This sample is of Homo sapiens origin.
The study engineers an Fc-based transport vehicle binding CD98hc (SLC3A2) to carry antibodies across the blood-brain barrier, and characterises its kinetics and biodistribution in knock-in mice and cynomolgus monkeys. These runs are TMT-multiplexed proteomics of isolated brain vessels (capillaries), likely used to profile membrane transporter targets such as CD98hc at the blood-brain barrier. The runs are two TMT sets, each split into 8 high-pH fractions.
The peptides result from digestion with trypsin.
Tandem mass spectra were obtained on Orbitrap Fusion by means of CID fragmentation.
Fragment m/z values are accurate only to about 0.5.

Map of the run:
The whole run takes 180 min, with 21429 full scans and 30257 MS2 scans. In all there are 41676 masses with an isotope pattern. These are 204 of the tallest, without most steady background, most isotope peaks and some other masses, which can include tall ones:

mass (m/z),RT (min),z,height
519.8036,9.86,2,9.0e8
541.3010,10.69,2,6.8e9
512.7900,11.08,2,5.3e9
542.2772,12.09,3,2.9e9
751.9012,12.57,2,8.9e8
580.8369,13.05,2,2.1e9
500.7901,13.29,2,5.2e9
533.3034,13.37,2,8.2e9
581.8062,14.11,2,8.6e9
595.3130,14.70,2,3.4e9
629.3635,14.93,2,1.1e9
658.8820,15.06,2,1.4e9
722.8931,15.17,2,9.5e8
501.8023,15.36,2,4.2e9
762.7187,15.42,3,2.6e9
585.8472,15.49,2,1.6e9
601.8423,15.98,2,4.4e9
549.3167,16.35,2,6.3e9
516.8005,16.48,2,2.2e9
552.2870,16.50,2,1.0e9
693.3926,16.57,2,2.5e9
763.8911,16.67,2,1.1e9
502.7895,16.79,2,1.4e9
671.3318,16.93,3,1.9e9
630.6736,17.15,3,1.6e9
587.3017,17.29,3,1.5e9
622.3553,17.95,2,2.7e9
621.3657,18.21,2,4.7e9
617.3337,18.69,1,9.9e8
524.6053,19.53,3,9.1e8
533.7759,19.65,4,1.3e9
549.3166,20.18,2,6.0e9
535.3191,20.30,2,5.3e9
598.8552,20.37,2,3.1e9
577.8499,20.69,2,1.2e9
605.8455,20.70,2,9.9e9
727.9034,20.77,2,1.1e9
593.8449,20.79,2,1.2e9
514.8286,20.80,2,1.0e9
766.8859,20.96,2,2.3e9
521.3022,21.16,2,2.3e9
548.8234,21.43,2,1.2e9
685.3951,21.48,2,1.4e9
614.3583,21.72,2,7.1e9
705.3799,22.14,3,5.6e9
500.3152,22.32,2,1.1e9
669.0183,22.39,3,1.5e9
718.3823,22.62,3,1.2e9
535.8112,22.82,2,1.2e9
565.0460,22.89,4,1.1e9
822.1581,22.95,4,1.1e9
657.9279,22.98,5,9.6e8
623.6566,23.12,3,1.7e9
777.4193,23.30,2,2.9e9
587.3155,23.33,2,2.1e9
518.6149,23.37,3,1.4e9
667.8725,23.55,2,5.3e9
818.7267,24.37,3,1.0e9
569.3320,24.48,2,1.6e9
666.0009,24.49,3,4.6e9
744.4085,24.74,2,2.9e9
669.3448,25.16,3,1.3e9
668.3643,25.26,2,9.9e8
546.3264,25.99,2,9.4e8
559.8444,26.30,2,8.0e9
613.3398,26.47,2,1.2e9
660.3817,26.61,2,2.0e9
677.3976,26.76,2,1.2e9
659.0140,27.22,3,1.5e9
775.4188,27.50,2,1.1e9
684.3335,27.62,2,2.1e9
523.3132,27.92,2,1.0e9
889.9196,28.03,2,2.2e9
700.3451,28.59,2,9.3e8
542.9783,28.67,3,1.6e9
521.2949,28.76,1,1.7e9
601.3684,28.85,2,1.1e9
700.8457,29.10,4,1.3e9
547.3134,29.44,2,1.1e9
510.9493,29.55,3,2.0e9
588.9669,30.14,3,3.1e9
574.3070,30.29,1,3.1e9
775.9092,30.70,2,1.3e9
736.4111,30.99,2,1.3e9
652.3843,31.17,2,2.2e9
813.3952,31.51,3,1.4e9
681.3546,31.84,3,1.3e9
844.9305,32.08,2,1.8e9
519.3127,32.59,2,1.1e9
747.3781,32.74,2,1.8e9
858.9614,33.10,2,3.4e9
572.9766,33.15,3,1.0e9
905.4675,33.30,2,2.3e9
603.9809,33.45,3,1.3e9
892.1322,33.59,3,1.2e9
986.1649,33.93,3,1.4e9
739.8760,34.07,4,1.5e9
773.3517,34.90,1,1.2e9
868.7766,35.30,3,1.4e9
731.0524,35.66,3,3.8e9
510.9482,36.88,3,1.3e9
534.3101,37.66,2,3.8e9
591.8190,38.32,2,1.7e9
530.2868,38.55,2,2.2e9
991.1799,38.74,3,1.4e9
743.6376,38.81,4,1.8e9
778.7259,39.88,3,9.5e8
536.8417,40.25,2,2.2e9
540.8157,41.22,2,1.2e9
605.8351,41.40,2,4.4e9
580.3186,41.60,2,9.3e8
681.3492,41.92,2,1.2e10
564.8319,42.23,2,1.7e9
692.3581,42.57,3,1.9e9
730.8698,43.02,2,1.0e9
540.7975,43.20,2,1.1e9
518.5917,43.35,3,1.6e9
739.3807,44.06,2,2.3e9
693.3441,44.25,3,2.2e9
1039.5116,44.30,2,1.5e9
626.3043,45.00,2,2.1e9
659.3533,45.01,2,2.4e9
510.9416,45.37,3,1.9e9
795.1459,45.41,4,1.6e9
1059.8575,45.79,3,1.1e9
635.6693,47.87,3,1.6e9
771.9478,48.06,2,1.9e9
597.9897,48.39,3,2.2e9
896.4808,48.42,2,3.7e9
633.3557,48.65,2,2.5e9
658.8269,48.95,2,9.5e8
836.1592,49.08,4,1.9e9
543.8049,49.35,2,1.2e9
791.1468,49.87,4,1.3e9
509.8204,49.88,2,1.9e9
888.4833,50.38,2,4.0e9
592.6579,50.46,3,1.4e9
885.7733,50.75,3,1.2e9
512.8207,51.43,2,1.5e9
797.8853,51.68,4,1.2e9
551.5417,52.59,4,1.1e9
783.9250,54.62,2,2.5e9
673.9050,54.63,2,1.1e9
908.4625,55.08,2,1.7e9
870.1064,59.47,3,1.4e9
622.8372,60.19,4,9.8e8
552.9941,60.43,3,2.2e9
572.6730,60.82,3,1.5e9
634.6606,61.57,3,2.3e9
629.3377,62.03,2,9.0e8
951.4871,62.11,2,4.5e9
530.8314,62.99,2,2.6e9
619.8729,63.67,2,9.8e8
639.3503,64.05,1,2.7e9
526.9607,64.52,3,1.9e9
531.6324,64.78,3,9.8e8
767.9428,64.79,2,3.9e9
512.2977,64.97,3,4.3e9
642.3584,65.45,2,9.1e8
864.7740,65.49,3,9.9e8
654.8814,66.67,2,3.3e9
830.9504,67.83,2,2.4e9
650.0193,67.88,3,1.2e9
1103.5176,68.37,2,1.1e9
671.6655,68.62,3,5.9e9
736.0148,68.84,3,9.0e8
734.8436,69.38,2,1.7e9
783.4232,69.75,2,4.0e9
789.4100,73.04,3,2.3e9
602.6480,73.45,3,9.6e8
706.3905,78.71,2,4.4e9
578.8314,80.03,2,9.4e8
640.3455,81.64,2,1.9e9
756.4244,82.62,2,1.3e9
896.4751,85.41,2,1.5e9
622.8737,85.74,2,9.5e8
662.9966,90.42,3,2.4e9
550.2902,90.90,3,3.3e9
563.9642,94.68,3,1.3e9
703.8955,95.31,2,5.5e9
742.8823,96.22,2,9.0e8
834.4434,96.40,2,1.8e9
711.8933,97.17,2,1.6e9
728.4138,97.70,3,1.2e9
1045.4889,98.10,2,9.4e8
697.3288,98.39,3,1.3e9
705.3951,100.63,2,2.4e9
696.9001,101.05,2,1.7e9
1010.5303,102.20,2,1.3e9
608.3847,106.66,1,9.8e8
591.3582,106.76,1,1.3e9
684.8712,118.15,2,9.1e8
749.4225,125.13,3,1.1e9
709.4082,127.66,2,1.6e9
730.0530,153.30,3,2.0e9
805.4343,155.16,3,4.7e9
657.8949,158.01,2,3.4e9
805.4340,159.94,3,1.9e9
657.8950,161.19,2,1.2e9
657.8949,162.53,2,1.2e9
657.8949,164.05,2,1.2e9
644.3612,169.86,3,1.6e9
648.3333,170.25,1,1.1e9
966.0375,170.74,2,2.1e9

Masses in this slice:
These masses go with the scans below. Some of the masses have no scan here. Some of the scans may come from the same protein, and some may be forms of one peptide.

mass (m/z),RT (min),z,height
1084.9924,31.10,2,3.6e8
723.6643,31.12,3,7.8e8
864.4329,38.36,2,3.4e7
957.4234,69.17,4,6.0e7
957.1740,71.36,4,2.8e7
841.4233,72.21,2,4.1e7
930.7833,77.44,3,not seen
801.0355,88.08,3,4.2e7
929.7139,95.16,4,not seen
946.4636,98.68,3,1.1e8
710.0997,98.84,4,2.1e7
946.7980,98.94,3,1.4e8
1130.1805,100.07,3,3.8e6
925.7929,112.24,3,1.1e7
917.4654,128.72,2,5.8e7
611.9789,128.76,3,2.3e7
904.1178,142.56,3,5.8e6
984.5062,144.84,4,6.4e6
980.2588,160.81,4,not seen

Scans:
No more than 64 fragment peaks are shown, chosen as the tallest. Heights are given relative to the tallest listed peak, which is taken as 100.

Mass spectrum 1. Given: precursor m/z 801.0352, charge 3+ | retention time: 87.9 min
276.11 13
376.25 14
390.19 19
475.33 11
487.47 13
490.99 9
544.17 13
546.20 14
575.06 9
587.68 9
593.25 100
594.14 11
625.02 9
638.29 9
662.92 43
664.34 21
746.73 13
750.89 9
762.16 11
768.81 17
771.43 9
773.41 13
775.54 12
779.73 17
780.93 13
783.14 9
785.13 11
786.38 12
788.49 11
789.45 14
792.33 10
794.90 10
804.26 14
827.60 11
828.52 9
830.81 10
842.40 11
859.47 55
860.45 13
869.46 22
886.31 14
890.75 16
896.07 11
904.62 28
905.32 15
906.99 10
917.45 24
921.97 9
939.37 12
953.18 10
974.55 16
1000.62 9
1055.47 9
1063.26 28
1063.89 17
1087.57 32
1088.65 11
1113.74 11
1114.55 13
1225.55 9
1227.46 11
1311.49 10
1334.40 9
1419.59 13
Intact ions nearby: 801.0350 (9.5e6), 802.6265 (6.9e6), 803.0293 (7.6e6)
Shortlist:
1. [TMT6plex]-C[Carbamidomethyl]PPGYIGLSC[Carbamidomethyl]QDC[Carbamidomethyl]APGYTR [0.99]
Protein: Basement membrane-specific heparan sulfate proteoglycan core protein (HSPG2, P98160)
Marked peaks:
276.11 13 y2
376.25 14 ?
390.19 19 b1
475.33 11 ?
487.47 13 ?
490.99 9 ?
544.17 13 ?
546.20 14 ?
575.06 9 ?
587.68 9 ?
593.25 100 y5
594.14 11 y5 13C
625.02 9 ?
638.29 9 ?
662.92 43 ?
664.34 21 y6
746.73 13 ?
750.89 9 ?
762.16 11 ?
768.81 17 ?
771.43 9 ?
773.41 13 ?
775.54 12 ?
779.73 17 ?
780.93 13 ?
783.14 9 ?
785.13 11 ?
786.38 12 b5-H2O
788.49 11 ?
789.45 14 b12++
792.33 10 ?
794.90 10 ?
804.26 14 ?
827.60 11 ?
828.52 9 ?
830.81 10 ?
842.40 11 ?
859.47 55 ?
860.45 13 ?
869.46 22 b13++
886.31 14 ?
890.75 16 ?
896.07 11 b14-H2O++
904.62 28 ?
905.32 15 ?
906.99 10 ?
917.45 24 b6
921.97 9 ?
939.37 12 y8
953.18 10 ?
974.55 16 b7
1000.62 9 ?
1055.47 9 ?
1063.26 28 ?
1063.89 17 ?
1087.57 32 b8
1088.65 11 b8 13C
1113.74 11 ?
1114.55 13 ?
1225.55 9 ?
1227.46 11 y10
1311.49 10 ?
1334.40 9 ?
1419.59 13 ?

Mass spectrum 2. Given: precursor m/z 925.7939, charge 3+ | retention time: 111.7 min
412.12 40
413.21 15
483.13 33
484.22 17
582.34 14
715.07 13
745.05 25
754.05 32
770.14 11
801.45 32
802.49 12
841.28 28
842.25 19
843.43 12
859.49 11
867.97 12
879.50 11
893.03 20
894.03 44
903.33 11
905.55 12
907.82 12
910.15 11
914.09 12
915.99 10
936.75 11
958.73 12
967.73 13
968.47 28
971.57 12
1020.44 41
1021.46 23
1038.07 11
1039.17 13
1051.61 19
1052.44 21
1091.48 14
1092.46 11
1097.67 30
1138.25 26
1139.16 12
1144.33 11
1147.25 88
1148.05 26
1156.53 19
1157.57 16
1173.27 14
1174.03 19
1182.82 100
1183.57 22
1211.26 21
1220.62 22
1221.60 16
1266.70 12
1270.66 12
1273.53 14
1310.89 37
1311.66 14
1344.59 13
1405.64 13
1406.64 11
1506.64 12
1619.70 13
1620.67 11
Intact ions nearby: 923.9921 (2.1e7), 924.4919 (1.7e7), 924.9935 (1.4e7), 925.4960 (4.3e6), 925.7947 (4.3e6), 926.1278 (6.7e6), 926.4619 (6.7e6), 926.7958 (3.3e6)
Shortlist:
1. [TMT6plex]-IESSSSTVAEGQTLDLSC[Carbamidomethyl]VVAGQAH [0.90]
Protein: Basement membrane-specific heparan sulfate proteoglycan core protein (HSPG2, P98160)
Marked peaks:
412.12 40 y4
413.21 15 y4 13C
483.13 33 y5
484.22 17 ?
582.34 14 y6
715.07 13 ?
745.05 25 ?
754.05 32 b13++
770.14 11 ?
801.45 32 b14-H2O++
802.49 12 ?
841.28 28 y8
842.25 19 y8 13C
843.43 12 ?
859.49 11 ?
867.97 12 b15++
879.50 11 ?
893.03 20 ?
894.03 44 ?
903.33 11 b7-H2O
905.55 12 ?
907.82 12 ?
910.15 11 ?
914.09 12 ?
915.99 10 ?
936.75 11 ?
958.73 12 ?
967.73 13 ?
968.47 28 ?
971.57 12 ?
1020.44 41 b8
1021.46 23 b8 13C
1038.07 11 ?
1039.17 13 b18-H2O++
1051.61 19 ?
1052.44 21 ?
1091.48 14 b9
1092.46 11 b9 13C
1097.67 30 b19++
1138.25 26 ?
1139.16 12 ?
1144.33 11 ?
1147.25 88 b20++
1148.05 26 ?
1156.53 19 y11
1157.57 16 y11 13C
1173.27 14 ?
1174.03 19 ?
1182.82 100 b21++
1183.57 22 ?
1211.26 21 b22++
1220.62 22 b10
1221.60 16 b10 13C
1266.70 12 ?
1270.66 12 ?
1273.53 14 ?
1310.89 37 b24++
1311.66 14 ?
1344.59 13 ?
1405.64 13 b12
1406.64 11 b12 13C
1506.64 12 b13
1619.70 13 b14
1620.67 11 b14 13C

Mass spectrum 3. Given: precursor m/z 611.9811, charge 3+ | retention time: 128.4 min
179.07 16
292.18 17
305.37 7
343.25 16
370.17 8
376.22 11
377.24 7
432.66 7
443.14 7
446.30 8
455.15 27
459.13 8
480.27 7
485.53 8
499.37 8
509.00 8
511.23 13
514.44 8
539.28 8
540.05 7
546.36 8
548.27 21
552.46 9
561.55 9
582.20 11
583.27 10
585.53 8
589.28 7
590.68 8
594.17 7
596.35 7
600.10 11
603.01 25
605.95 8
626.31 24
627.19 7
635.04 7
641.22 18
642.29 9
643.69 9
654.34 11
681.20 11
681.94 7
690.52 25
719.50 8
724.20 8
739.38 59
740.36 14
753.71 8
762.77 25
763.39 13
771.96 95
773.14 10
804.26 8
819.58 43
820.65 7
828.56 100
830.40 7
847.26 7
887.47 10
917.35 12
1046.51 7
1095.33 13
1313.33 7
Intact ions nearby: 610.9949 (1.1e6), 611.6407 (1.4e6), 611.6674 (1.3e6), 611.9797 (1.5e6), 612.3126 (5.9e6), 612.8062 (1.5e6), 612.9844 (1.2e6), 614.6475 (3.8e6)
Shortlist:
1. [TMT6plex]-LPAVEPTDQAQYLC[Carbamidomethyl] [0.99]
Protein: Basement membrane-specific heparan sulfate proteoglycan core protein (HSPG2, P98160)
Marked peaks:
179.07 16 y1
292.18 17 y2
305.37 7 ?
343.25 16 b1
370.17 8 ?
376.22 11 ?
377.24 7 ?
432.66 7 ?
443.14 7 ?
446.30 8 ?
455.15 27 y3
459.13 8 ?
480.27 7 ?
485.53 8 ?
499.37 8 ?
509.00 8 ?
511.23 13 b3
514.44 8 ?
539.28 8 ?
540.05 7 ?
546.36 8 ?
548.27 21 ?
552.46 9 ?
561.55 9 ?
582.20 11 ?
583.27 10 ?
585.53 8 ?
589.28 7 ?
590.68 8 b9++
594.17 7 ?
596.35 7 ?
600.10 11 ?
603.01 25 ?
605.95 8 prec-H2O+++
626.31 24 b10++
627.19 7 ?
635.04 7 ?
641.22 18 ?
642.29 9 ?
643.69 9 ?
654.34 11 y5
681.20 11 ?
681.94 7 ?
690.52 25 b11++
719.50 8 ?
724.20 8 ?
739.38 59 b5
740.36 14 b5 13C
753.71 8 ?
762.77 25 ?
763.39 13 ?
771.96 95 b12++
773.14 10 ?
804.26 8 ?
819.58 43 b13-H2O++
820.65 7 ?
828.56 100 b13++
830.40 7 ?
847.26 7 ?
887.47 10 ?
917.35 12 ?
1046.51 7 ?
1095.33 13 y9
1313.33 7 ?

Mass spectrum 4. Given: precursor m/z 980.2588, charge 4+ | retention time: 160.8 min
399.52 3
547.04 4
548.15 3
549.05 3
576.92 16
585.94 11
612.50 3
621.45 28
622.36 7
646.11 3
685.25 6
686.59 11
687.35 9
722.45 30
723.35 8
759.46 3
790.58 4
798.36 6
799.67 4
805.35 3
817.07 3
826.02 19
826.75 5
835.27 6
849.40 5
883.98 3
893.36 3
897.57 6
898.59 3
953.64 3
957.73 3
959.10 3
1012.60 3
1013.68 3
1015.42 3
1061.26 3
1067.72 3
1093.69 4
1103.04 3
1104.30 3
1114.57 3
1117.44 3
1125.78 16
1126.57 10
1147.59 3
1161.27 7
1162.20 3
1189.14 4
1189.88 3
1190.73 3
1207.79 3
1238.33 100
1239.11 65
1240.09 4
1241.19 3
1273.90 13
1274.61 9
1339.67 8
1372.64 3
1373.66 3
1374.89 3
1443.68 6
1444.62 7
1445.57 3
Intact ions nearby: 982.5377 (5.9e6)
Shortlist:
1. [TMT6plex]-QVEVIVDTGAMAPGAPQVQAEEAELTVEAGHTATLR [0.90]
Protein: Basement membrane-specific heparan sulfate proteoglycan core protein (HSPG2, P98160)
Marked peaks:
399.52 3 ?
547.04 4 ?
548.15 3 ?
549.05 3 ?
576.92 16 ?
585.94 11 b9++ or b3
612.50 3 ?
621.45 28 b10++
622.36 7 ?
646.11 3 ?
685.25 6 b4
686.59 11 ?
687.35 9 ?
722.45 30 b12++
723.35 8 ?
759.46 3 ?
790.58 4 ?
798.36 6 b5
799.67 4 ?
805.35 3 ?
817.07 3 ?
826.02 19 ?
826.75 5 ?
835.27 6 ?
849.40 5 ?
883.98 3 ?
893.36 3 ?
897.57 6 b6
898.59 3 b6 13C
953.64 3 ?
957.73 3 ?
959.10 3 ?
1012.60 3 b7
1013.68 3 ?
1015.42 3 ?
1061.26 3 ?
1067.72 3 ?
1093.69 4 ?
1103.04 3 ?
1104.30 3 ?
1114.57 3 ?
1117.44 3 ?
1125.78 16 y21++
1126.57 10 ?
1147.59 3 ?
1161.27 7 ?
1162.20 3 ?
1189.14 4 ?
1189.88 3 ?
1190.73 3 ?
1207.79 3 ?
1238.33 100 y24++
1239.11 65 ?
1240.09 4 ?
1241.19 3 ?
1273.90 13 y25++
1274.61 9 ?
1339.67 8 ?
1372.64 3 b11
1373.66 3 b11 13C
1374.89 3 ?
1443.68 6 b12
1444.62 7 ?
1445.57 3 ?

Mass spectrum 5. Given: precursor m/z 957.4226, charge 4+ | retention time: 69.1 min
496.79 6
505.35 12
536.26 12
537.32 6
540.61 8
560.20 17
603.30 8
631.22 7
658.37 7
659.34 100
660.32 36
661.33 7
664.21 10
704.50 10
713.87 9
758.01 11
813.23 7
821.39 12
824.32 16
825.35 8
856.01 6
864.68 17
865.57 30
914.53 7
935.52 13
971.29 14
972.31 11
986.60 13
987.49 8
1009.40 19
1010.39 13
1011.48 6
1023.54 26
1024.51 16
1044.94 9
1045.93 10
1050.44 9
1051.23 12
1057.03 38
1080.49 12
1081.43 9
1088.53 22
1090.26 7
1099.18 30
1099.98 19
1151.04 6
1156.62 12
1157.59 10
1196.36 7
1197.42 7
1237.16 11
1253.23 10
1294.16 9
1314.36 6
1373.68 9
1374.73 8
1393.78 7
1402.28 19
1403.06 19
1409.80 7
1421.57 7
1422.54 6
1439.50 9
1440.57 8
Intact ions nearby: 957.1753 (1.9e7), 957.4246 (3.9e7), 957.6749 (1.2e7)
Shortlist:
1. [TMT6plex]-DSQVPGPIGC[Carbamidomethyl]NC[Carbamidomethyl]DPQGSVSSQC[Carbamidomethyl]DAAGQC[Carbamidomethyl]QC[Carbamidomethyl]K[TMT6plex] picked at isotope +1 [0.75]
2. [TMT6plex]-DSQVPGPIGC[Carbamidomethyl]N[Deamidated]C[Carbamidomethyl]DPQGSVSSQC[Carbamidomethyl]DAAGQC[Carbamidomethyl]QC[Carbamidomethyl]K[TMT6plex] [0.05]
Protein: Basement membrane-specific heparan sulfate proteoglycan core protein (HSPG2, P98160)
Marked peaks, taking the likeliest candidate:
496.79 6 ?
505.35 12 y6++
536.26 12 y2
537.32 6 ?
540.61 8 ?
560.20 17 b3
603.30 8 ?
631.22 7 ?
658.37 7 ?
659.34 100 b4
660.32 36 b4 13C
661.33 7 ?
664.21 10 y3
704.50 10 ?
713.87 9 y10++
758.01 11 ?
813.23 7 b6
821.39 12 y12++
824.32 16 y4
825.35 8 y4 13C
856.01 6 ?
864.68 17 ?
865.57 30 ?
914.53 7 y14++
935.52 13 ?
971.29 14 ?
972.31 11 ?
986.60 13 y16++
987.49 8 ?
1009.40 19 y6
1010.39 13 y6 13C
1011.48 6 ?
1023.54 26 b8
1024.51 16 b8 13C
1044.94 9 ?
1045.93 10 ?
1050.44 9 y17++
1051.23 12 ?
1057.03 38 ?
1080.49 12 y7 or b9
1081.43 9 ?
1088.53 22 ?
1090.26 7 ?
1099.18 30 y18++
1099.98 19 ?
1151.04 6 ?
1156.62 12 y19++
1157.59 10 ?
1196.36 7 ?
1197.42 7 ?
1237.16 11 ?
1253.23 10 ?
1294.16 9 ?
1314.36 6 ?
1373.68 9 y22++ or b24++
1374.73 8 ?
1393.78 7 ?
1402.28 19 y23++
1403.06 19 ?
1409.80 7 ?
1421.57 7 ?
1422.54 6 ?
1439.50 9 ?
1440.57 8 ?

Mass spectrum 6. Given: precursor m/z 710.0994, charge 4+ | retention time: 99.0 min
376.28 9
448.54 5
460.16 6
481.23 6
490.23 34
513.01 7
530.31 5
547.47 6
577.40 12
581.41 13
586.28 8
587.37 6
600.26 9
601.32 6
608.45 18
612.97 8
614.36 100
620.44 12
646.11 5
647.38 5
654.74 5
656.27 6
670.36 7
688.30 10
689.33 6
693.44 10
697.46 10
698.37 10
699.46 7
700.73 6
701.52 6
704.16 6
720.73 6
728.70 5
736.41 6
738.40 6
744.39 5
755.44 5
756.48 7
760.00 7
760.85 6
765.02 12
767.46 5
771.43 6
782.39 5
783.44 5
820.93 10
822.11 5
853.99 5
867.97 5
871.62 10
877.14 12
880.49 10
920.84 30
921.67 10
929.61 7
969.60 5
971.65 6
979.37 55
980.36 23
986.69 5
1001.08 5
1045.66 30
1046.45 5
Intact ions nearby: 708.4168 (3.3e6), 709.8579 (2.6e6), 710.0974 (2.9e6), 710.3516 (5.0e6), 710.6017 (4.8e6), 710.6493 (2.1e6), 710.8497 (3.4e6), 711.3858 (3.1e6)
Shortlist:
1. [TMT6plex]-AASGPGPEQEASFTVTVPPSEGSSYR [0.60]
Protein: Basement membrane-specific heparan sulfate proteoglycan core protein (HSPG2, P98160), if the peptide is right
Marked peaks:
376.28 9 ?
448.54 5 ?
460.16 6 ?
481.23 6 ?
490.23 34 y9++
513.01 7 ?
530.31 5 ?
547.47 6 ?
577.40 12 b10++
581.41 13 ?
586.28 8 ?
587.37 6 ?
600.26 9 ?
601.32 6 ?
608.45 18 ?
612.97 8 ?
614.36 100 ?
620.44 12 ?
646.11 5 ?
647.38 5 ?
654.74 5 ?
656.27 6 ?
670.36 7 b6
688.30 10 ?
689.33 6 ?
693.44 10 ?
697.46 10 ?
698.37 10 ?
699.46 7 ?
700.73 6 ?
701.52 6 ?
704.16 6 ?
720.73 6 ?
728.70 5 ?
736.41 6 ?
738.40 6 ?
744.39 5 ?
755.44 5 ?
756.48 7 ?
760.00 7 ?
760.85 6 ?
765.02 12 ?
767.46 5 b7
771.43 6 ?
782.39 5 ?
783.44 5 ?
820.93 10 b15-H2O++
822.11 5 ?
853.99 5 ?
867.97 5 ?
871.62 10 b16-H2O++
877.14 12 ?
880.49 10 b16++
920.84 30 b17-H2O++
921.67 10 ?
929.61 7 ?
969.60 5 ?
971.65 6 y18++
979.37 55 y9
980.36 23 y9 13C
986.69 5 ?
1001.08 5 ?
1045.66 30 ?
1046.45 5 ?

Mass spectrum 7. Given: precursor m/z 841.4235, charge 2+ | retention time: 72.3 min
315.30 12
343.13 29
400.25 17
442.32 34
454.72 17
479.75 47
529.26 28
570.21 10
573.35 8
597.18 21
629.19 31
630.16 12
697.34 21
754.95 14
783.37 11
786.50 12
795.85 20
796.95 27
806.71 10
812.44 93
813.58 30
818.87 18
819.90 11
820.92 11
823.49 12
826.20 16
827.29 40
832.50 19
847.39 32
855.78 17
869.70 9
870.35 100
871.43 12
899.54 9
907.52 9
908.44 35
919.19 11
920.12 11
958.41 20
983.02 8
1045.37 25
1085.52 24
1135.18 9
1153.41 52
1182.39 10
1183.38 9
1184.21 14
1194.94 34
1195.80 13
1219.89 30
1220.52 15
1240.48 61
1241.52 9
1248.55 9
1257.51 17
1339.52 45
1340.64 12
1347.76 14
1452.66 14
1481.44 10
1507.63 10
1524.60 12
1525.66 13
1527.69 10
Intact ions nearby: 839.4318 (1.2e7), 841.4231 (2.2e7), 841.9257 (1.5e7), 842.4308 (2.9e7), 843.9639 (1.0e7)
Shortlist:
1. [TMT6plex]-LVSPADSGEYVC[Carbamidomethyl]R [0.99]
Protein: Basement membrane-specific heparan sulfate proteoglycan core protein (HSPG2, P98160)
Marked peaks:
315.30 12 a1
343.13 29 b1
400.25 17 ?
442.32 34 b2
454.72 17 ?
479.75 47 ?
529.26 28 b3
570.21 10 ?
573.35 8 ?
597.18 21 y4
629.19 31 ?
630.16 12 ?
697.34 21 b5
754.95 14 ?
783.37 11 y6
786.50 12 ?
795.85 20 ?
796.95 27 ?
806.71 10 ?
812.44 93 b6
813.58 30 b6 13C
818.87 18 ?
819.90 11 ?
820.92 11 ?
823.49 12 ?
826.20 16 ?
827.29 40 ?
832.50 19 prec-H2O++
847.39 32 ?
855.78 17 ?
869.70 9 ?
870.35 100 y7
871.43 12 y7 13C
899.54 9 b7
907.52 9 ?
908.44 35 ?
919.19 11 ?
920.12 11 ?
958.41 20 ?
983.02 8 ?
1045.37 25 ?
1085.52 24 b9
1135.18 9 ?
1153.41 52 y10
1182.39 10 ?
1183.38 9 ?
1184.21 14 ?
1194.94 34 ?
1195.80 13 ?
1219.89 30 ?
1220.52 15 a10
1240.48 61 y11
1241.52 9 y11 13C
1248.55 9 b10
1257.51 17 ?
1339.52 45 y12
1340.64 12 y12 13C
1347.76 14 b11
1452.66 14 ?
1481.44 10 ?
1507.63 10 b12
1524.60 12 ?
1525.66 13 ?
1527.69 10 ?

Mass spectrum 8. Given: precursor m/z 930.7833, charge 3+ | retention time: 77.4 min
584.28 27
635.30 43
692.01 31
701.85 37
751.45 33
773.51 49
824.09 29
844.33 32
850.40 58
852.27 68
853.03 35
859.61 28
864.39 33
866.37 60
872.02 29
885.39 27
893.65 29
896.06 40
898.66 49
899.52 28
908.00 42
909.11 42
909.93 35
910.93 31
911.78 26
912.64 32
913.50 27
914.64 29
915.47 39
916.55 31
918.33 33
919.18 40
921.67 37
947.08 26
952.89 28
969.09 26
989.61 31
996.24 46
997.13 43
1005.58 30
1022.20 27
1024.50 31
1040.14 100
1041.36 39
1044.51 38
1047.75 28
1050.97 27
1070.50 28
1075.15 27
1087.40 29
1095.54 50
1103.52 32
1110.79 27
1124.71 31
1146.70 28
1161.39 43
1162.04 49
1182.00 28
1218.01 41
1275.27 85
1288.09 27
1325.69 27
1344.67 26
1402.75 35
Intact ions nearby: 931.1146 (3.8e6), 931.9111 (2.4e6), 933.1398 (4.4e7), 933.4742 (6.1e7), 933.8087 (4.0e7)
Shortlist:
1. IQNLDQSC[Carbamidomethyl]QGTYIC[Carbamidomethyl]QAHGPWGK[TMT6plex] [0.99]
Protein: Basement membrane-specific heparan sulfate proteoglycan core protein (HSPG2, P98160)
Marked peaks:
584.28 27 b5
635.30 43 ?
692.01 31 ?
701.85 37 ?
751.45 33 ?
773.51 49 y5 or y11++
824.09 29 y12++
844.33 32 ?
850.40 58 ?
852.27 68 y13++
853.03 35 ?
859.61 28 ?
864.39 33 ?
866.37 60 ?
872.02 29 ?
885.39 27 ?
893.65 29 ?
896.06 40 ?
898.66 49 ?
899.52 28 ?
908.00 42 ?
909.11 42 ?
909.93 35 ?
910.93 31 ?
911.78 26 ?
912.64 32 ?
913.50 27 ?
914.64 29 ?
915.47 39 ?
916.55 31 ?
918.33 33 ?
919.18 40 ?
921.67 37 ?
947.08 26 ?
952.89 28 ?
969.09 26 ?
989.61 31 ?
996.24 46 ?
997.13 43 ?
1005.58 30 ?
1022.20 27 ?
1024.50 31 ?
1040.14 100 y16++
1041.36 39 ?
1044.51 38 ?
1047.75 28 ?
1050.97 27 ?
1070.50 28 b9-NH3
1075.15 27 ?
1087.40 29 b9
1095.54 50 ?
1103.52 32 ?
1110.79 27 ?
1124.71 31 ?
1146.70 28 ?
1161.39 43 y18++
1162.04 49 ?
1182.00 28 ?
1218.01 41 y19++
1275.27 85 y20++
1288.09 27 ?
1325.69 27 ?
1344.67 26 ?
1402.75 35 ?

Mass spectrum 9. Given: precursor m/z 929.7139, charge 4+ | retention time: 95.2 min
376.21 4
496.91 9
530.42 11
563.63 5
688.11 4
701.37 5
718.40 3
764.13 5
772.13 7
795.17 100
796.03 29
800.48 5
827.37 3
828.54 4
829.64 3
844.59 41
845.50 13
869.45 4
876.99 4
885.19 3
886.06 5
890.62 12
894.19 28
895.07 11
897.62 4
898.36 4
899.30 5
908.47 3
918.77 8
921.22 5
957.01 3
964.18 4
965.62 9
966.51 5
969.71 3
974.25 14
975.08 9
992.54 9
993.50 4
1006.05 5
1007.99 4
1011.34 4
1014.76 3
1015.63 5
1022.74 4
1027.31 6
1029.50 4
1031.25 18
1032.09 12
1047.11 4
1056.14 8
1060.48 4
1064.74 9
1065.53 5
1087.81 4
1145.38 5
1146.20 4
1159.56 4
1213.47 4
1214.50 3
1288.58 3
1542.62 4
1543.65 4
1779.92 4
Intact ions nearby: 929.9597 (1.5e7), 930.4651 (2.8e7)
Shortlist:
1. IESSSSHVAEGETLDLNC[Carbamidomethyl]VVPGQAHAQVTWHK[TMT6plex] [0.90]
Protein: Basement membrane-specific heparan sulfate proteoglycan core protein (HSPG2, P98160)
Marked peaks:
376.21 4 y1
496.91 9 ?
530.42 11 ?
563.63 5 ?
688.11 4 ?
701.37 5 ?
718.40 3 ?
764.13 5 ?
772.13 7 ?
795.17 100 y12++
796.03 29 ?
800.48 5 y4
827.37 3 b8
828.54 4 b16++
829.64 3 ?
844.59 41 y13++
845.50 13 ?
869.45 4 ?
876.99 4 ?
885.19 3 ?
886.06 5 ?
890.62 12 ?
894.19 28 y14++
895.07 11 ?
897.62 4 ?
898.36 4 b9
899.30 5 ?
908.47 3 ?
918.77 8 ?
921.22 5 ?
957.01 3 ?
964.18 4 ?
965.62 9 b18++
966.51 5 ?
969.71 3 ?
974.25 14 y15++
975.08 9 ?
992.54 9 ?
993.50 4 ?
1006.05 5 ?
1007.99 4 ?
1011.34 4 ?
1014.76 3 ?
1015.63 5 ?
1022.74 4 ?
1027.31 6 ?
1029.50 4 ?
1031.25 18 y16++
1032.09 12 ?
1047.11 4 ?
1056.14 8 ?
1060.48 4 ?
1064.74 9 b20++
1065.53 5 ?
1087.81 4 y17++
1145.38 5 y18++
1146.20 4 ?
1159.56 4 ?
1213.47 4 b12
1214.50 3 b12 13C
1288.58 3 ?
1542.62 4 b15
1543.65 4 b15 13C
1779.92 4 ?

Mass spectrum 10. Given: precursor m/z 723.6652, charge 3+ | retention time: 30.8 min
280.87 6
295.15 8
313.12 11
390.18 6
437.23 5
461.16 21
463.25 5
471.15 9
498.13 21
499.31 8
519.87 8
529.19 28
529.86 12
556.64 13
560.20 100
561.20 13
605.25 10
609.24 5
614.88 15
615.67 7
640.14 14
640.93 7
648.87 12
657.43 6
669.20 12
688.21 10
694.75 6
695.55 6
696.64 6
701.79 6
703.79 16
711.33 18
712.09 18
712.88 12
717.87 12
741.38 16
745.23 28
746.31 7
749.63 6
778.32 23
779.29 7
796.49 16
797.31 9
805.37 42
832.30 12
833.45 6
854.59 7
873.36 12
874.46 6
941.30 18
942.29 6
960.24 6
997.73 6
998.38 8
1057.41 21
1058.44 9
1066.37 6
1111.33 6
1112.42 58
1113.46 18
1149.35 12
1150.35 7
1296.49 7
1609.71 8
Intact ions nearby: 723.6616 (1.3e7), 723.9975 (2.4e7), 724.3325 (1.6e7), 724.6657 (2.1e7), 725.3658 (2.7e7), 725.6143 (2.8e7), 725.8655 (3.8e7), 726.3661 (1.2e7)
Shortlist:
1. [TMT6plex]-C[Carbamidomethyl]APGYYGNPSQGQPC[Carbamidomethyl]QR [0.99]
Protein: Basement membrane-specific heparan sulfate proteoglycan core protein (HSPG2, P98160)
Marked peaks:
280.87 6 ?
295.15 8 ?
313.12 11 ?
390.18 6 b1
437.23 5 y7++
461.16 21 b2
463.25 5 y3
471.15 9 b6++
498.13 21 ?
499.31 8 ?
519.87 8 ?
529.19 28 y9++
529.86 12 ?
556.64 13 b8++
560.20 100 y4
561.20 13 y4 13C
605.25 10 b9++
609.24 5 ?
614.88 15 y11++
615.67 7 ?
640.14 14 ?
640.93 7 ?
648.87 12 b10++
657.43 6 ?
669.20 12 ?
688.21 10 y5
694.75 6 ?
695.55 6 ?
696.64 6 ?
701.79 6 ?
703.79 16 b11-H2O++
711.33 18 ?
712.09 18 ?
712.88 12 ?
717.87 12 prec-H2O+++
741.38 16 b12++
745.23 28 y6
746.31 7 y6 13C
749.63 6 ?
778.32 23 b5
779.29 7 b5 13C
796.49 16 b13-H2O++
797.31 9 ?
805.37 42 b13++
832.30 12 ?
833.45 6 ?
854.59 7 ?
873.36 12 y7
874.46 6 y7 13C
941.30 18 b6
942.29 6 b6 13C
960.24 6 y8
997.73 6 ?
998.38 8 b7
1057.41 21 y9
1058.44 9 y9 13C
1066.37 6 ?
1111.33 6 ?
1112.42 58 b8
1113.46 18 b8 13C
1149.35 12 ?
1150.35 7 ?
1296.49 7 b10
1609.71 8 b13

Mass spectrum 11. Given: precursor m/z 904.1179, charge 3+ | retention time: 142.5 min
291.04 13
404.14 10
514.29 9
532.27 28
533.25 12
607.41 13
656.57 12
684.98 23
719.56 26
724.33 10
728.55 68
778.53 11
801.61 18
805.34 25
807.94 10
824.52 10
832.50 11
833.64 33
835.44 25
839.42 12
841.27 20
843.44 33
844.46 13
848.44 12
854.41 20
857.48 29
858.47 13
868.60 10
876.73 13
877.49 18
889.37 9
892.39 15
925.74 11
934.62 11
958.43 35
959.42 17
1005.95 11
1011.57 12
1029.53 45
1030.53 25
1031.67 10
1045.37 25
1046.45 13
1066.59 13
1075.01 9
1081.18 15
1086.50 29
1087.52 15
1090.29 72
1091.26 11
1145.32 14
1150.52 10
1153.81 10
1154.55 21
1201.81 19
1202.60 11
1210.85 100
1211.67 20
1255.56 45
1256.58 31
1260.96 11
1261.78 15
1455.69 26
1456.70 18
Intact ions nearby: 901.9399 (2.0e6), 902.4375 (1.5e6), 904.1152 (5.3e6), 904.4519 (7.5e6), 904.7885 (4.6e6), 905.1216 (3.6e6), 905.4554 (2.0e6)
Shortlist:
1. [TMT6plex]-YTLSYTAGPQGSPLSDPDVQITGN [0.90]
Protein: Basement membrane-specific heparan sulfate proteoglycan core protein (HSPG2, P98160)
Marked peaks:
291.04 13 y3
404.14 10 y4
514.29 9 ?
532.27 28 y5
533.25 12 y5 13C
607.41 13 b3
656.57 12 ?
684.98 23 ?
719.56 26 b12-H2O++
724.33 10 ?
728.55 68 b12++
778.53 11 ?
801.61 18 ?
805.34 25 ?
807.94 10 ?
824.52 10 b14-H2O++
832.50 11 ?
833.64 33 b14++
835.44 25 ?
839.42 12 b5-H2O
841.27 20 ?
843.44 33 y8
844.46 13 y8 13C
848.44 12 ?
854.41 20 ?
857.48 29 b5
858.47 13 b5 13C
868.60 10 ?
876.73 13 ?
877.49 18 ?
889.37 9 ?
892.39 15 ?
925.74 11 ?
934.62 11 b16++
958.43 35 y9
959.42 17 y9 13C
1005.95 11 ?
1011.57 12 b7-H2O
1029.53 45 b7
1030.53 25 b7 13C
1031.67 10 ?
1045.37 25 y10
1046.45 13 y10 13C
1066.59 13 ?
1075.01 9 ?
1081.18 15 b19-H2O++
1086.50 29 b8
1087.52 15 b8 13C
1090.29 72 b19++
1091.26 11 ?
1145.32 14 ?
1150.52 10 ?
1153.81 10 ?
1154.55 21 b20++
1201.81 19 b21-H2O++
1202.60 11 ?
1210.85 100 b21++
1211.67 20 ?
1255.56 45 y12
1256.58 31 y12 13C
1260.96 11 ?
1261.78 15 ?
1455.69 26 b12
1456.70 18 b12 13C

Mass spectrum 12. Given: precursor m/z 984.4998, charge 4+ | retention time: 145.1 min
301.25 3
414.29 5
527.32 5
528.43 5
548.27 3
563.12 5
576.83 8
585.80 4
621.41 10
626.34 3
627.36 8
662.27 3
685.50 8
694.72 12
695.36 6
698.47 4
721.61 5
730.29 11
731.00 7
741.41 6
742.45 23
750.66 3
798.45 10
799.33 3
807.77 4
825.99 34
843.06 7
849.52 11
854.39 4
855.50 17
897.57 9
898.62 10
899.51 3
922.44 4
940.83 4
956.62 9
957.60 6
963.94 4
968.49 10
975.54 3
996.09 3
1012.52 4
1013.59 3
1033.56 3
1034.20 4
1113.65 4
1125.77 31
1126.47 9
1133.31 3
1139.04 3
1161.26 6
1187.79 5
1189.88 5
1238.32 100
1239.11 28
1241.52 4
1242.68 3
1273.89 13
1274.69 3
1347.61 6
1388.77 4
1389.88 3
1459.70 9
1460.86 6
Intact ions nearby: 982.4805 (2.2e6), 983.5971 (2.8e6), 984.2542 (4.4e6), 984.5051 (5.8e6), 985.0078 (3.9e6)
Compared with scan 4, this peptide measures about 16.96 Da heavier. The peaks in common include that scan's b4, b5, b6, b7, b10++, y21++, y24++ and y25++.
Shortlist:
1. [TMT6plex]-QVEVIVDTGAM[Oxidation]APGAPQVQ[Deamidated]AEEAELTVEAGHTATLR [0.80]
2. [TMT6plex]-QVEVIVDTGAM[Oxidation]APGAPQ[Deamidated]VQAEEAELTVEAGHTATLR [0.10]
The doubt is over which residue is modified.
Protein: Basement membrane-specific heparan sulfate proteoglycan core protein (HSPG2, P98160)
Marked peaks, taking the likeliest candidate:
301.25 3 ?
414.29 5 ?
527.32 5 ?
528.43 5 ?
548.27 3 ?
563.12 5 ?
576.83 8 ?
585.80 4 ?
621.41 10 b10++
626.34 3 ?
627.36 8 ?
662.27 3 ?
685.50 8 b4
694.72 12 ?
695.36 6 ?
698.47 4 y6
721.61 5 ?
730.29 11 b12++
731.00 7 ?
741.41 6 ?
742.45 23 ?
750.66 3 ?
798.45 10 b5
799.33 3 b5 13C
807.77 4 ?
825.99 34 y24+++
843.06 7 ?
849.52 11 ?
854.39 4 ?
855.50 17 ?
897.57 9 b6
898.62 10 ?
899.51 3 ?
922.44 4 ?
940.83 4 ?
956.62 9 ?
957.60 6 ?
963.94 4 y18++
968.49 10 ?
975.54 3 ?
996.09 3 b18-H2O++
1012.52 4 b7
1013.59 3 ?
1033.56 3 ?
1034.20 4 ?
1113.65 4 b8
1125.77 31 y21++
1126.47 9 ?
1133.31 3 ?
1139.04 3 ?
1161.26 6 ?
1187.79 5 ?
1189.88 5 ?
1238.32 100 y24++
1239.11 28 ?
1241.52 4 b10
1242.68 3 b10 13C
1273.89 13 y25++
1274.69 3 ?
1347.61 6 y26++
1388.77 4 b11
1389.88 3 b11 13C
1459.70 9 b12
1460.86 6 b12 13C

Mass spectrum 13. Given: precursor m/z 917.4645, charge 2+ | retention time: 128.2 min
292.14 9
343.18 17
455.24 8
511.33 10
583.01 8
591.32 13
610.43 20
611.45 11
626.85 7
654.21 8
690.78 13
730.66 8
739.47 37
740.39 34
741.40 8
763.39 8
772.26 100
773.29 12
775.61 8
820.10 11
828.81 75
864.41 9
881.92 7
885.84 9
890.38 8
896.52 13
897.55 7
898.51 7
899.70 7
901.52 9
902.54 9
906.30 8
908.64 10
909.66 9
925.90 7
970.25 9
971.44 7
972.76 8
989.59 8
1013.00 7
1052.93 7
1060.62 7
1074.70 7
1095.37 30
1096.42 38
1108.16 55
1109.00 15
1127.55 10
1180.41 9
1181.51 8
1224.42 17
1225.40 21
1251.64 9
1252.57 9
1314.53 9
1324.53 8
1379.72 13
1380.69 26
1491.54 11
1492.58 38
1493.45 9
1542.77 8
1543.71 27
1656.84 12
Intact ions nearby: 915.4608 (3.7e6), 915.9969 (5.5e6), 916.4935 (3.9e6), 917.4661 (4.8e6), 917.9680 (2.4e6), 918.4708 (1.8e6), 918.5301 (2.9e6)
The same neutral mass as scan 3, at another charge and at about the same time. Shared peaks include that scan's b1, b3, b5, y2, y3, y5 and y9.
Shortlist:
1. [TMT6plex]-LPAVEPTDQAQYLC[Carbamidomethyl] [0.99]
Protein: Basement membrane-specific heparan sulfate proteoglycan core protein (HSPG2, P98160)
Marked peaks:
292.14 9 y2
343.18 17 b1
455.24 8 y3
511.33 10 b3
583.01 8 ?
591.32 13 ?
610.43 20 b4
611.45 11 ?
626.85 7 ?
654.21 8 y5
690.78 13 ?
730.66 8 ?
739.47 37 b5
740.39 34 ?
741.40 8 ?
763.39 8 ?
772.26 100 ?
773.29 12 ?
775.61 8 ?
820.10 11 ?
828.81 75 ?
864.41 9 ?
881.92 7 ?
885.84 9 ?
890.38 8 ?
896.52 13 ?
897.55 7 ?
898.51 7 ?
899.70 7 ?
901.52 9 ?
902.54 9 ?
906.30 8 ?
908.64 10 prec-H2O++
909.66 9 ?
925.90 7 ?
970.25 9 ?
971.44 7 ?
972.76 8 ?
989.59 8 ?
1013.00 7 ?
1052.93 7 ?
1060.62 7 ?
1074.70 7 ?
1095.37 30 y9
1096.42 38 ?
1108.16 55 ?
1109.00 15 ?
1127.55 10 ?
1180.41 9 ?
1181.51 8 ?
1224.42 17 y10
1225.40 21 ?
1251.64 9 b10
1252.57 9 ?
1314.53 9 ?
1324.53 8 ?
1379.72 13 b11
1380.69 26 ?
1491.54 11 y13
1492.58 38 ?
1493.45 9 ?
1542.77 8 b12
1543.71 27 ?
1656.84 12 ?

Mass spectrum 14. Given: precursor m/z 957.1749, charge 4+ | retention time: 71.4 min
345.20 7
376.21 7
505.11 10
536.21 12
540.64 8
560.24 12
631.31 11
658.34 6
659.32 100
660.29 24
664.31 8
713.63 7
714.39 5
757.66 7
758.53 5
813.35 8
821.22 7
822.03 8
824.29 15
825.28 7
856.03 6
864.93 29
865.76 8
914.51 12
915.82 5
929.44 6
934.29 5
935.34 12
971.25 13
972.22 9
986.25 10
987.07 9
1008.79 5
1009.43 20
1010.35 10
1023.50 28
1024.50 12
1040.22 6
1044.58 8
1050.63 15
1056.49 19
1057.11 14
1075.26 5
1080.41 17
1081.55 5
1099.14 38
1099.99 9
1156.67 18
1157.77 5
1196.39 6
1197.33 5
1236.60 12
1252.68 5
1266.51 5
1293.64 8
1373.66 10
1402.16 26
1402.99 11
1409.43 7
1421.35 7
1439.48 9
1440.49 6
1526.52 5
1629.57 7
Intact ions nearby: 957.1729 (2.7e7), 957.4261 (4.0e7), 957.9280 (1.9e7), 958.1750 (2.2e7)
Shortlist:
1. [TMT6plex]-DSQVPGPIGC[Carbamidomethyl]NC[Carbamidomethyl]DPQGSVSSQC[Carbamidomethyl]DAAGQC[Carbamidomethyl]QC[Carbamidomethyl]K[TMT6plex] [0.99]
Protein: Basement membrane-specific heparan sulfate proteoglycan core protein (HSPG2, P98160)
Marked peaks:
345.20 7 b1
376.21 7 y1
505.11 10 y6++
536.21 12 y2
540.64 8 y7++ or b9++
560.24 12 b3
631.31 11 a4
658.34 6 ?
659.32 100 b4
660.29 24 b4 13C
664.31 8 y3
713.63 7 ?
714.39 5 ?
757.66 7 ?
758.53 5 ?
813.35 8 b6
821.22 7 y12++
822.03 8 ?
824.29 15 y4
825.28 7 y4 13C
856.03 6 ?
864.93 29 y13++
865.76 8 ?
914.51 12 y14++
915.82 5 ?
929.44 6 ?
934.29 5 y5-H2O
935.34 12 y5-NH3
971.25 13 ?
972.22 9 ?
986.25 10 y16++
987.07 9 ?
1008.79 5 ?
1009.43 20 y6
1010.35 10 y6 13C
1023.50 28 b8
1024.50 12 b8 13C
1040.22 6 ?
1044.58 8 ?
1050.63 15 y17++
1056.49 19 ?
1057.11 14 ?
1075.26 5 ?
1080.41 17 y7
1081.55 5 y7 13C
1099.14 38 y18++
1099.99 9 ?
1156.67 18 y19++
1157.77 5 ?
1196.39 6 ?
1197.33 5 ?
1236.60 12 y20++
1252.68 5 ?
1266.51 5 y9
1293.64 8 y21++
1373.66 10 y22++ or b24++
1402.16 26 y23++
1402.99 11 ?
1409.43 7 ?
1421.35 7 ?
1439.48 9 ?
1440.49 6 ?
1526.52 5 y26-H2O++
1629.57 7 b13

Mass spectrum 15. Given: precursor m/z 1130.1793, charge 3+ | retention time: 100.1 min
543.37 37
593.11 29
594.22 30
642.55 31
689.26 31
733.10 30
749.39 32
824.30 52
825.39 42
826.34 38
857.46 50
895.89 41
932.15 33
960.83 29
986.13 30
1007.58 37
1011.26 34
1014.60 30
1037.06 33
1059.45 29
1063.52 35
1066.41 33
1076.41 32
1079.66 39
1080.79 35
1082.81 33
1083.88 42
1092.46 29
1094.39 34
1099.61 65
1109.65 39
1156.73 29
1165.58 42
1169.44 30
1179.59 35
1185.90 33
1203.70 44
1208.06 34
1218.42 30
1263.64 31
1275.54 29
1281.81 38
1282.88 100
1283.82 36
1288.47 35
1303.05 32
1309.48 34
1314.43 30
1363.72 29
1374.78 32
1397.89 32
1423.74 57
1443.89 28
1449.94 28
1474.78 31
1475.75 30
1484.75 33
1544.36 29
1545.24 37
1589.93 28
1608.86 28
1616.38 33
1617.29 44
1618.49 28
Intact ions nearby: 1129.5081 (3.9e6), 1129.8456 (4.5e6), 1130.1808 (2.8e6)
Shortlist:
1. [TMT6plex]-ALEVEEC[Carbamidomethyl]RC[Carbamidomethyl]PPGYIGLSC[Carbamidomethyl]QDC[Carbamidomethyl]APGYTR picked at isotope +1 [0.20]
2. [TMT6plex]-ALEVEEC[Carbamidomethyl]RC[Carbamidomethyl]PPGYIGLSC[Carbamidomethyl]Q[Deamidated]DC[Carbamidomethyl]APGYTR [0.10]
Protein: Basement membrane-specific heparan sulfate proteoglycan core protein (HSPG2, P98160), if the peptide is right
Marked peaks, taking the likeliest candidate:
543.37 37 b3
593.11 29 y5
594.22 30 ?
642.55 31 b4
689.26 31 ?
733.10 30 ?
749.39 32 ?
824.30 52 y7
825.39 42 ?
826.34 38 ?
857.46 50 ?
895.89 41 b13++
932.15 33 ?
960.83 29 ?
986.13 30 ?
1007.58 37 ?
1011.26 34 ?
1014.60 30 ?
1037.06 33 ?
1059.45 29 ?
1063.52 35 ?
1066.41 33 ?
1076.41 32 ?
1079.66 39 ?
1080.79 35 ?
1082.81 33 ?
1083.88 42 ?
1092.46 29 ?
1094.39 34 ?
1099.61 65 ?
1109.65 39 ?
1156.73 29 ?
1165.58 42 ?
1169.44 30 ?
1179.59 35 ?
1185.90 33 ?
1203.70 44 ?
1208.06 34 ?
1218.42 30 ?
1263.64 31 ?
1275.54 29 ?
1281.81 38 ?
1282.88 100 b20++
1283.82 36 ?
1288.47 35 ?
1303.05 32 ?
1309.48 34 y22++
1314.43 30 y11
1363.72 29 ?
1374.78 32 ?
1397.89 32 ?
1423.74 57 ?
1443.89 28 ?
1449.94 28 ?
1474.78 31 ?
1475.75 30 ?
1484.75 33 y13
1544.36 29 y26++
1545.24 37 ?
1589.93 28 ?
1608.86 28 ?
1616.38 33 ?
1617.29 44 ?
1618.49 28 ?

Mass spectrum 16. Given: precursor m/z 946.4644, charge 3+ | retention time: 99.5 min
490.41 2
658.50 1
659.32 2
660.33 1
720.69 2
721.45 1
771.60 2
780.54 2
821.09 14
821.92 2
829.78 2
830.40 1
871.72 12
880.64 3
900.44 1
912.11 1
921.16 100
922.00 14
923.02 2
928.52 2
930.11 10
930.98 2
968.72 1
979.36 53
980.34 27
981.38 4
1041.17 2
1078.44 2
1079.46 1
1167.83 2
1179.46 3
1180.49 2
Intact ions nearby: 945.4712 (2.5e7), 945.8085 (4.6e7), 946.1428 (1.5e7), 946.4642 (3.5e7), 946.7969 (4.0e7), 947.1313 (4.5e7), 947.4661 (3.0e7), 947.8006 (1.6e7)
Shortlist:
1. [TMT6plex]-AASGPGPEQEASFTVTVPPSEGSSYR [0.60]
Protein: Basement membrane-specific heparan sulfate proteoglycan core protein (HSPG2, P98160), if the peptide is right
Marked peaks:
490.41 2 y9++
658.50 1 ?
659.32 2 ?
660.33 1 ?
720.69 2 ?
721.45 1 ?
771.60 2 ?
780.54 2 b14++
821.09 14 b15-H2O++
821.92 2 ?
829.78 2 ?
830.40 1 ?
871.72 12 ?
880.64 3 b16++
900.44 1 ?
912.11 1 ?
921.16 100 b17-H2O++
922.00 14 ?
923.02 2 ?
928.52 2 ?
930.11 10 b17++
930.98 2 ?
968.72 1 ?
979.36 53 y9
980.34 27 y9 13C
981.38 4 ?
1041.17 2 ?
1078.44 2 y10
1079.46 1 y10 13C
1167.83 2 ?
1179.46 3 y11
1180.49 2 y11 13C

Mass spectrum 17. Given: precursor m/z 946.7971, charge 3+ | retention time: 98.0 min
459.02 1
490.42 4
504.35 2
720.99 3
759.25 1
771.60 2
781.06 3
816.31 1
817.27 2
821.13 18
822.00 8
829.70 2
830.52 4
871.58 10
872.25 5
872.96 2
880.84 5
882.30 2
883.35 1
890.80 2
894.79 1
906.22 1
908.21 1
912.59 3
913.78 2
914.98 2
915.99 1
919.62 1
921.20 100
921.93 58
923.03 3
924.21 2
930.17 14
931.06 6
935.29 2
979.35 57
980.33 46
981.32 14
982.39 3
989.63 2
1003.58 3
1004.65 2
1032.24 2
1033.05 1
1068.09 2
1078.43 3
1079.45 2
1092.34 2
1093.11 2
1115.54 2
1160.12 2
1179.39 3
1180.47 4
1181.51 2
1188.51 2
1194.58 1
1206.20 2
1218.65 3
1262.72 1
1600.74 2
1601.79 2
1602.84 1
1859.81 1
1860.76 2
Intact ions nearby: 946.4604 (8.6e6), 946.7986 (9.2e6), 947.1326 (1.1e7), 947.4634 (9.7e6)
Shortlist:
1. [TMT6plex]-AASGPGPEQEASFTVTVPPSEGSSYR picked at isotope +1 [0.45]
2. [TMT6plex]-AASGPGPEQ[Deamidated]EASFTVTVPPSEGSSYR [0.10]
A deamidated peptide is hard to tell from a heavier isotope of the unmodified one.
Protein: Basement membrane-specific heparan sulfate proteoglycan core protein (HSPG2, P98160), if the peptide is right
Marked peaks, taking the likeliest candidate:
459.02 1 ?
490.42 4 y9++
504.35 2 ?
720.99 3 b13-H2O++
759.25 1 ?
771.60 2 ?
781.06 3 ?
816.31 1 ?
817.27 2 ?
821.13 18 b15-H2O++
822.00 8 ?
829.70 2 ?
830.52 4 ?
871.58 10 b16-H2O++
872.25 5 ?
872.96 2 ?
880.84 5 ?
882.30 2 y8
883.35 1 y8 13C
890.80 2 ?
894.79 1 ?
906.22 1 ?
908.21 1 ?
912.59 3 ?
913.78 2 ?
914.98 2 ?
915.99 1 ?
919.62 1 ?
921.20 100 b17-H2O++
921.93 58 ?
923.03 3 ?
924.21 2 ?
930.17 14 b17++
931.06 6 ?
935.29 2 ?
979.35 57 y9
980.33 46 y9 13C
981.32 14 ?
982.39 3 ?
989.63 2 ?
1003.58 3 ?
1004.65 2 ?
1032.24 2 ?
1033.05 1 ?
1068.09 2 ?
1078.43 3 y10
1079.45 2 y10 13C
1092.34 2 ?
1093.11 2 ?
1115.54 2 ?
1160.12 2 ?
1179.39 3 y11
1180.47 4 ?
1181.51 2 ?
1188.51 2 ?
1194.58 1 ?
1206.20 2 ?
1218.65 3 ?
1262.72 1 ?
1600.74 2 ?
1601.79 2 ?
1602.84 1 ?
1859.81 1 ?
1860.76 2 ?

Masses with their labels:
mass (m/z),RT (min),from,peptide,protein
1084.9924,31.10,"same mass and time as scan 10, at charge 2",[TMT6plex]-C[Carbamidomethyl]APGYYGNPSQGQPC[Carbamidomethyl]QR,HSPG2
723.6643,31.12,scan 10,[TMT6plex]-C[Carbamidomethyl]APGYYGNPSQGQPC[Carbamidomethyl]QR,HSPG2
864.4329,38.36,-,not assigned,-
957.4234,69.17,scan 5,[TMT6plex]-DSQVPGPIGC[Carbamidomethyl]NC[Carbamidomethyl]DPQGSVSSQC[Carbamidomethyl]DAAGQC[Carbamidomethyl]QC[Carbamidomethyl]K[TMT6plex] picked at isotope +1 (modification uncertain),HSPG2
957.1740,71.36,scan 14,[TMT6plex]-DSQVPGPIGC[Carbamidomethyl]NC[Carbamidomethyl]DPQGSVSSQC[Carbamidomethyl]DAAGQC[Carbamidomethyl]QC[Carbamidomethyl]K[TMT6plex],HSPG2
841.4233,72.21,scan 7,[TMT6plex]-LVSPADSGEYVC[Carbamidomethyl]R,HSPG2
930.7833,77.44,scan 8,IQNLDQSC[Carbamidomethyl]QGTYIC[Carbamidomethyl]QAHGPWGK[TMT6plex],HSPG2
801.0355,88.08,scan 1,[TMT6plex]-C[Carbamidomethyl]PPGYIGLSC[Carbamidomethyl]QDC[Carbamidomethyl]APGYTR,HSPG2
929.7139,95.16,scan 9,IESSSSHVAEGETLDLNC[Carbamidomethyl]VVPGQAHAQVTWHK[TMT6plex],HSPG2
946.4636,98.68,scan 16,[TMT6plex]-AASGPGPEQEASFTVTVPPSEGSSYR (uncertain),"HSPG2, if the peptide is right"
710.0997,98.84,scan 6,[TMT6plex]-AASGPGPEQEASFTVTVPPSEGSSYR (uncertain),"HSPG2, if the peptide is right"
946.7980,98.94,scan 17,[TMT6plex]-AASGPGPEQEASFTVTVPPSEGSSYR picked at isotope +1 (only a guess),"HSPG2, if the peptide is right"
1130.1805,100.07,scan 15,[TMT6plex]-ALEVEEC[Carbamidomethyl]RC[Carbamidomethyl]PPGYIGLSC[Carbamidomethyl]QDC[Carbamidomethyl]APGYTR picked at isotope +1 (only a guess),"HSPG2, if the peptide is right"
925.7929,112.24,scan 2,[TMT6plex]-IESSSSTVAEGQTLDLSC[Carbamidomethyl]VVAGQAH,HSPG2
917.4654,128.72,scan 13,[TMT6plex]-LPAVEPTDQAQYLC[Carbamidomethyl],HSPG2
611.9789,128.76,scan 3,[TMT6plex]-LPAVEPTDQAQYLC[Carbamidomethyl],HSPG2
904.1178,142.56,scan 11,[TMT6plex]-YTLSYTAGPQGSPLSDPDVQITGN,HSPG2
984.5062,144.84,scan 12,[TMT6plex]-QVEVIVDTGAM[Oxidation]APGAPQVQ[Deamidated]AEEAELTVEAGHTATLR (site uncertain),HSPG2
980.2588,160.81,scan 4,[TMT6plex]-QVEVIVDTGAMAPGAPQVQAEEAELTVEAGHTATLR,HSPG2

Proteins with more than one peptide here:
- Scans 1, 2, 3, 4, 5, 7, 8, 9, 10, 11, 12, 13 and 14: 10 peptides of Basement membrane-specific heparan sulfate proteoglycan core protein (HSPG2, P98160). These scans cover residues 1249-1296, 1417-1440, 1532-1550, 1920-1933, 2249-2273, 2731-2762, 2980-2992, 3197-3232 and 3453-3474 of its 4391 residues. Scans 6, 15, 16 and 17 may belong here too.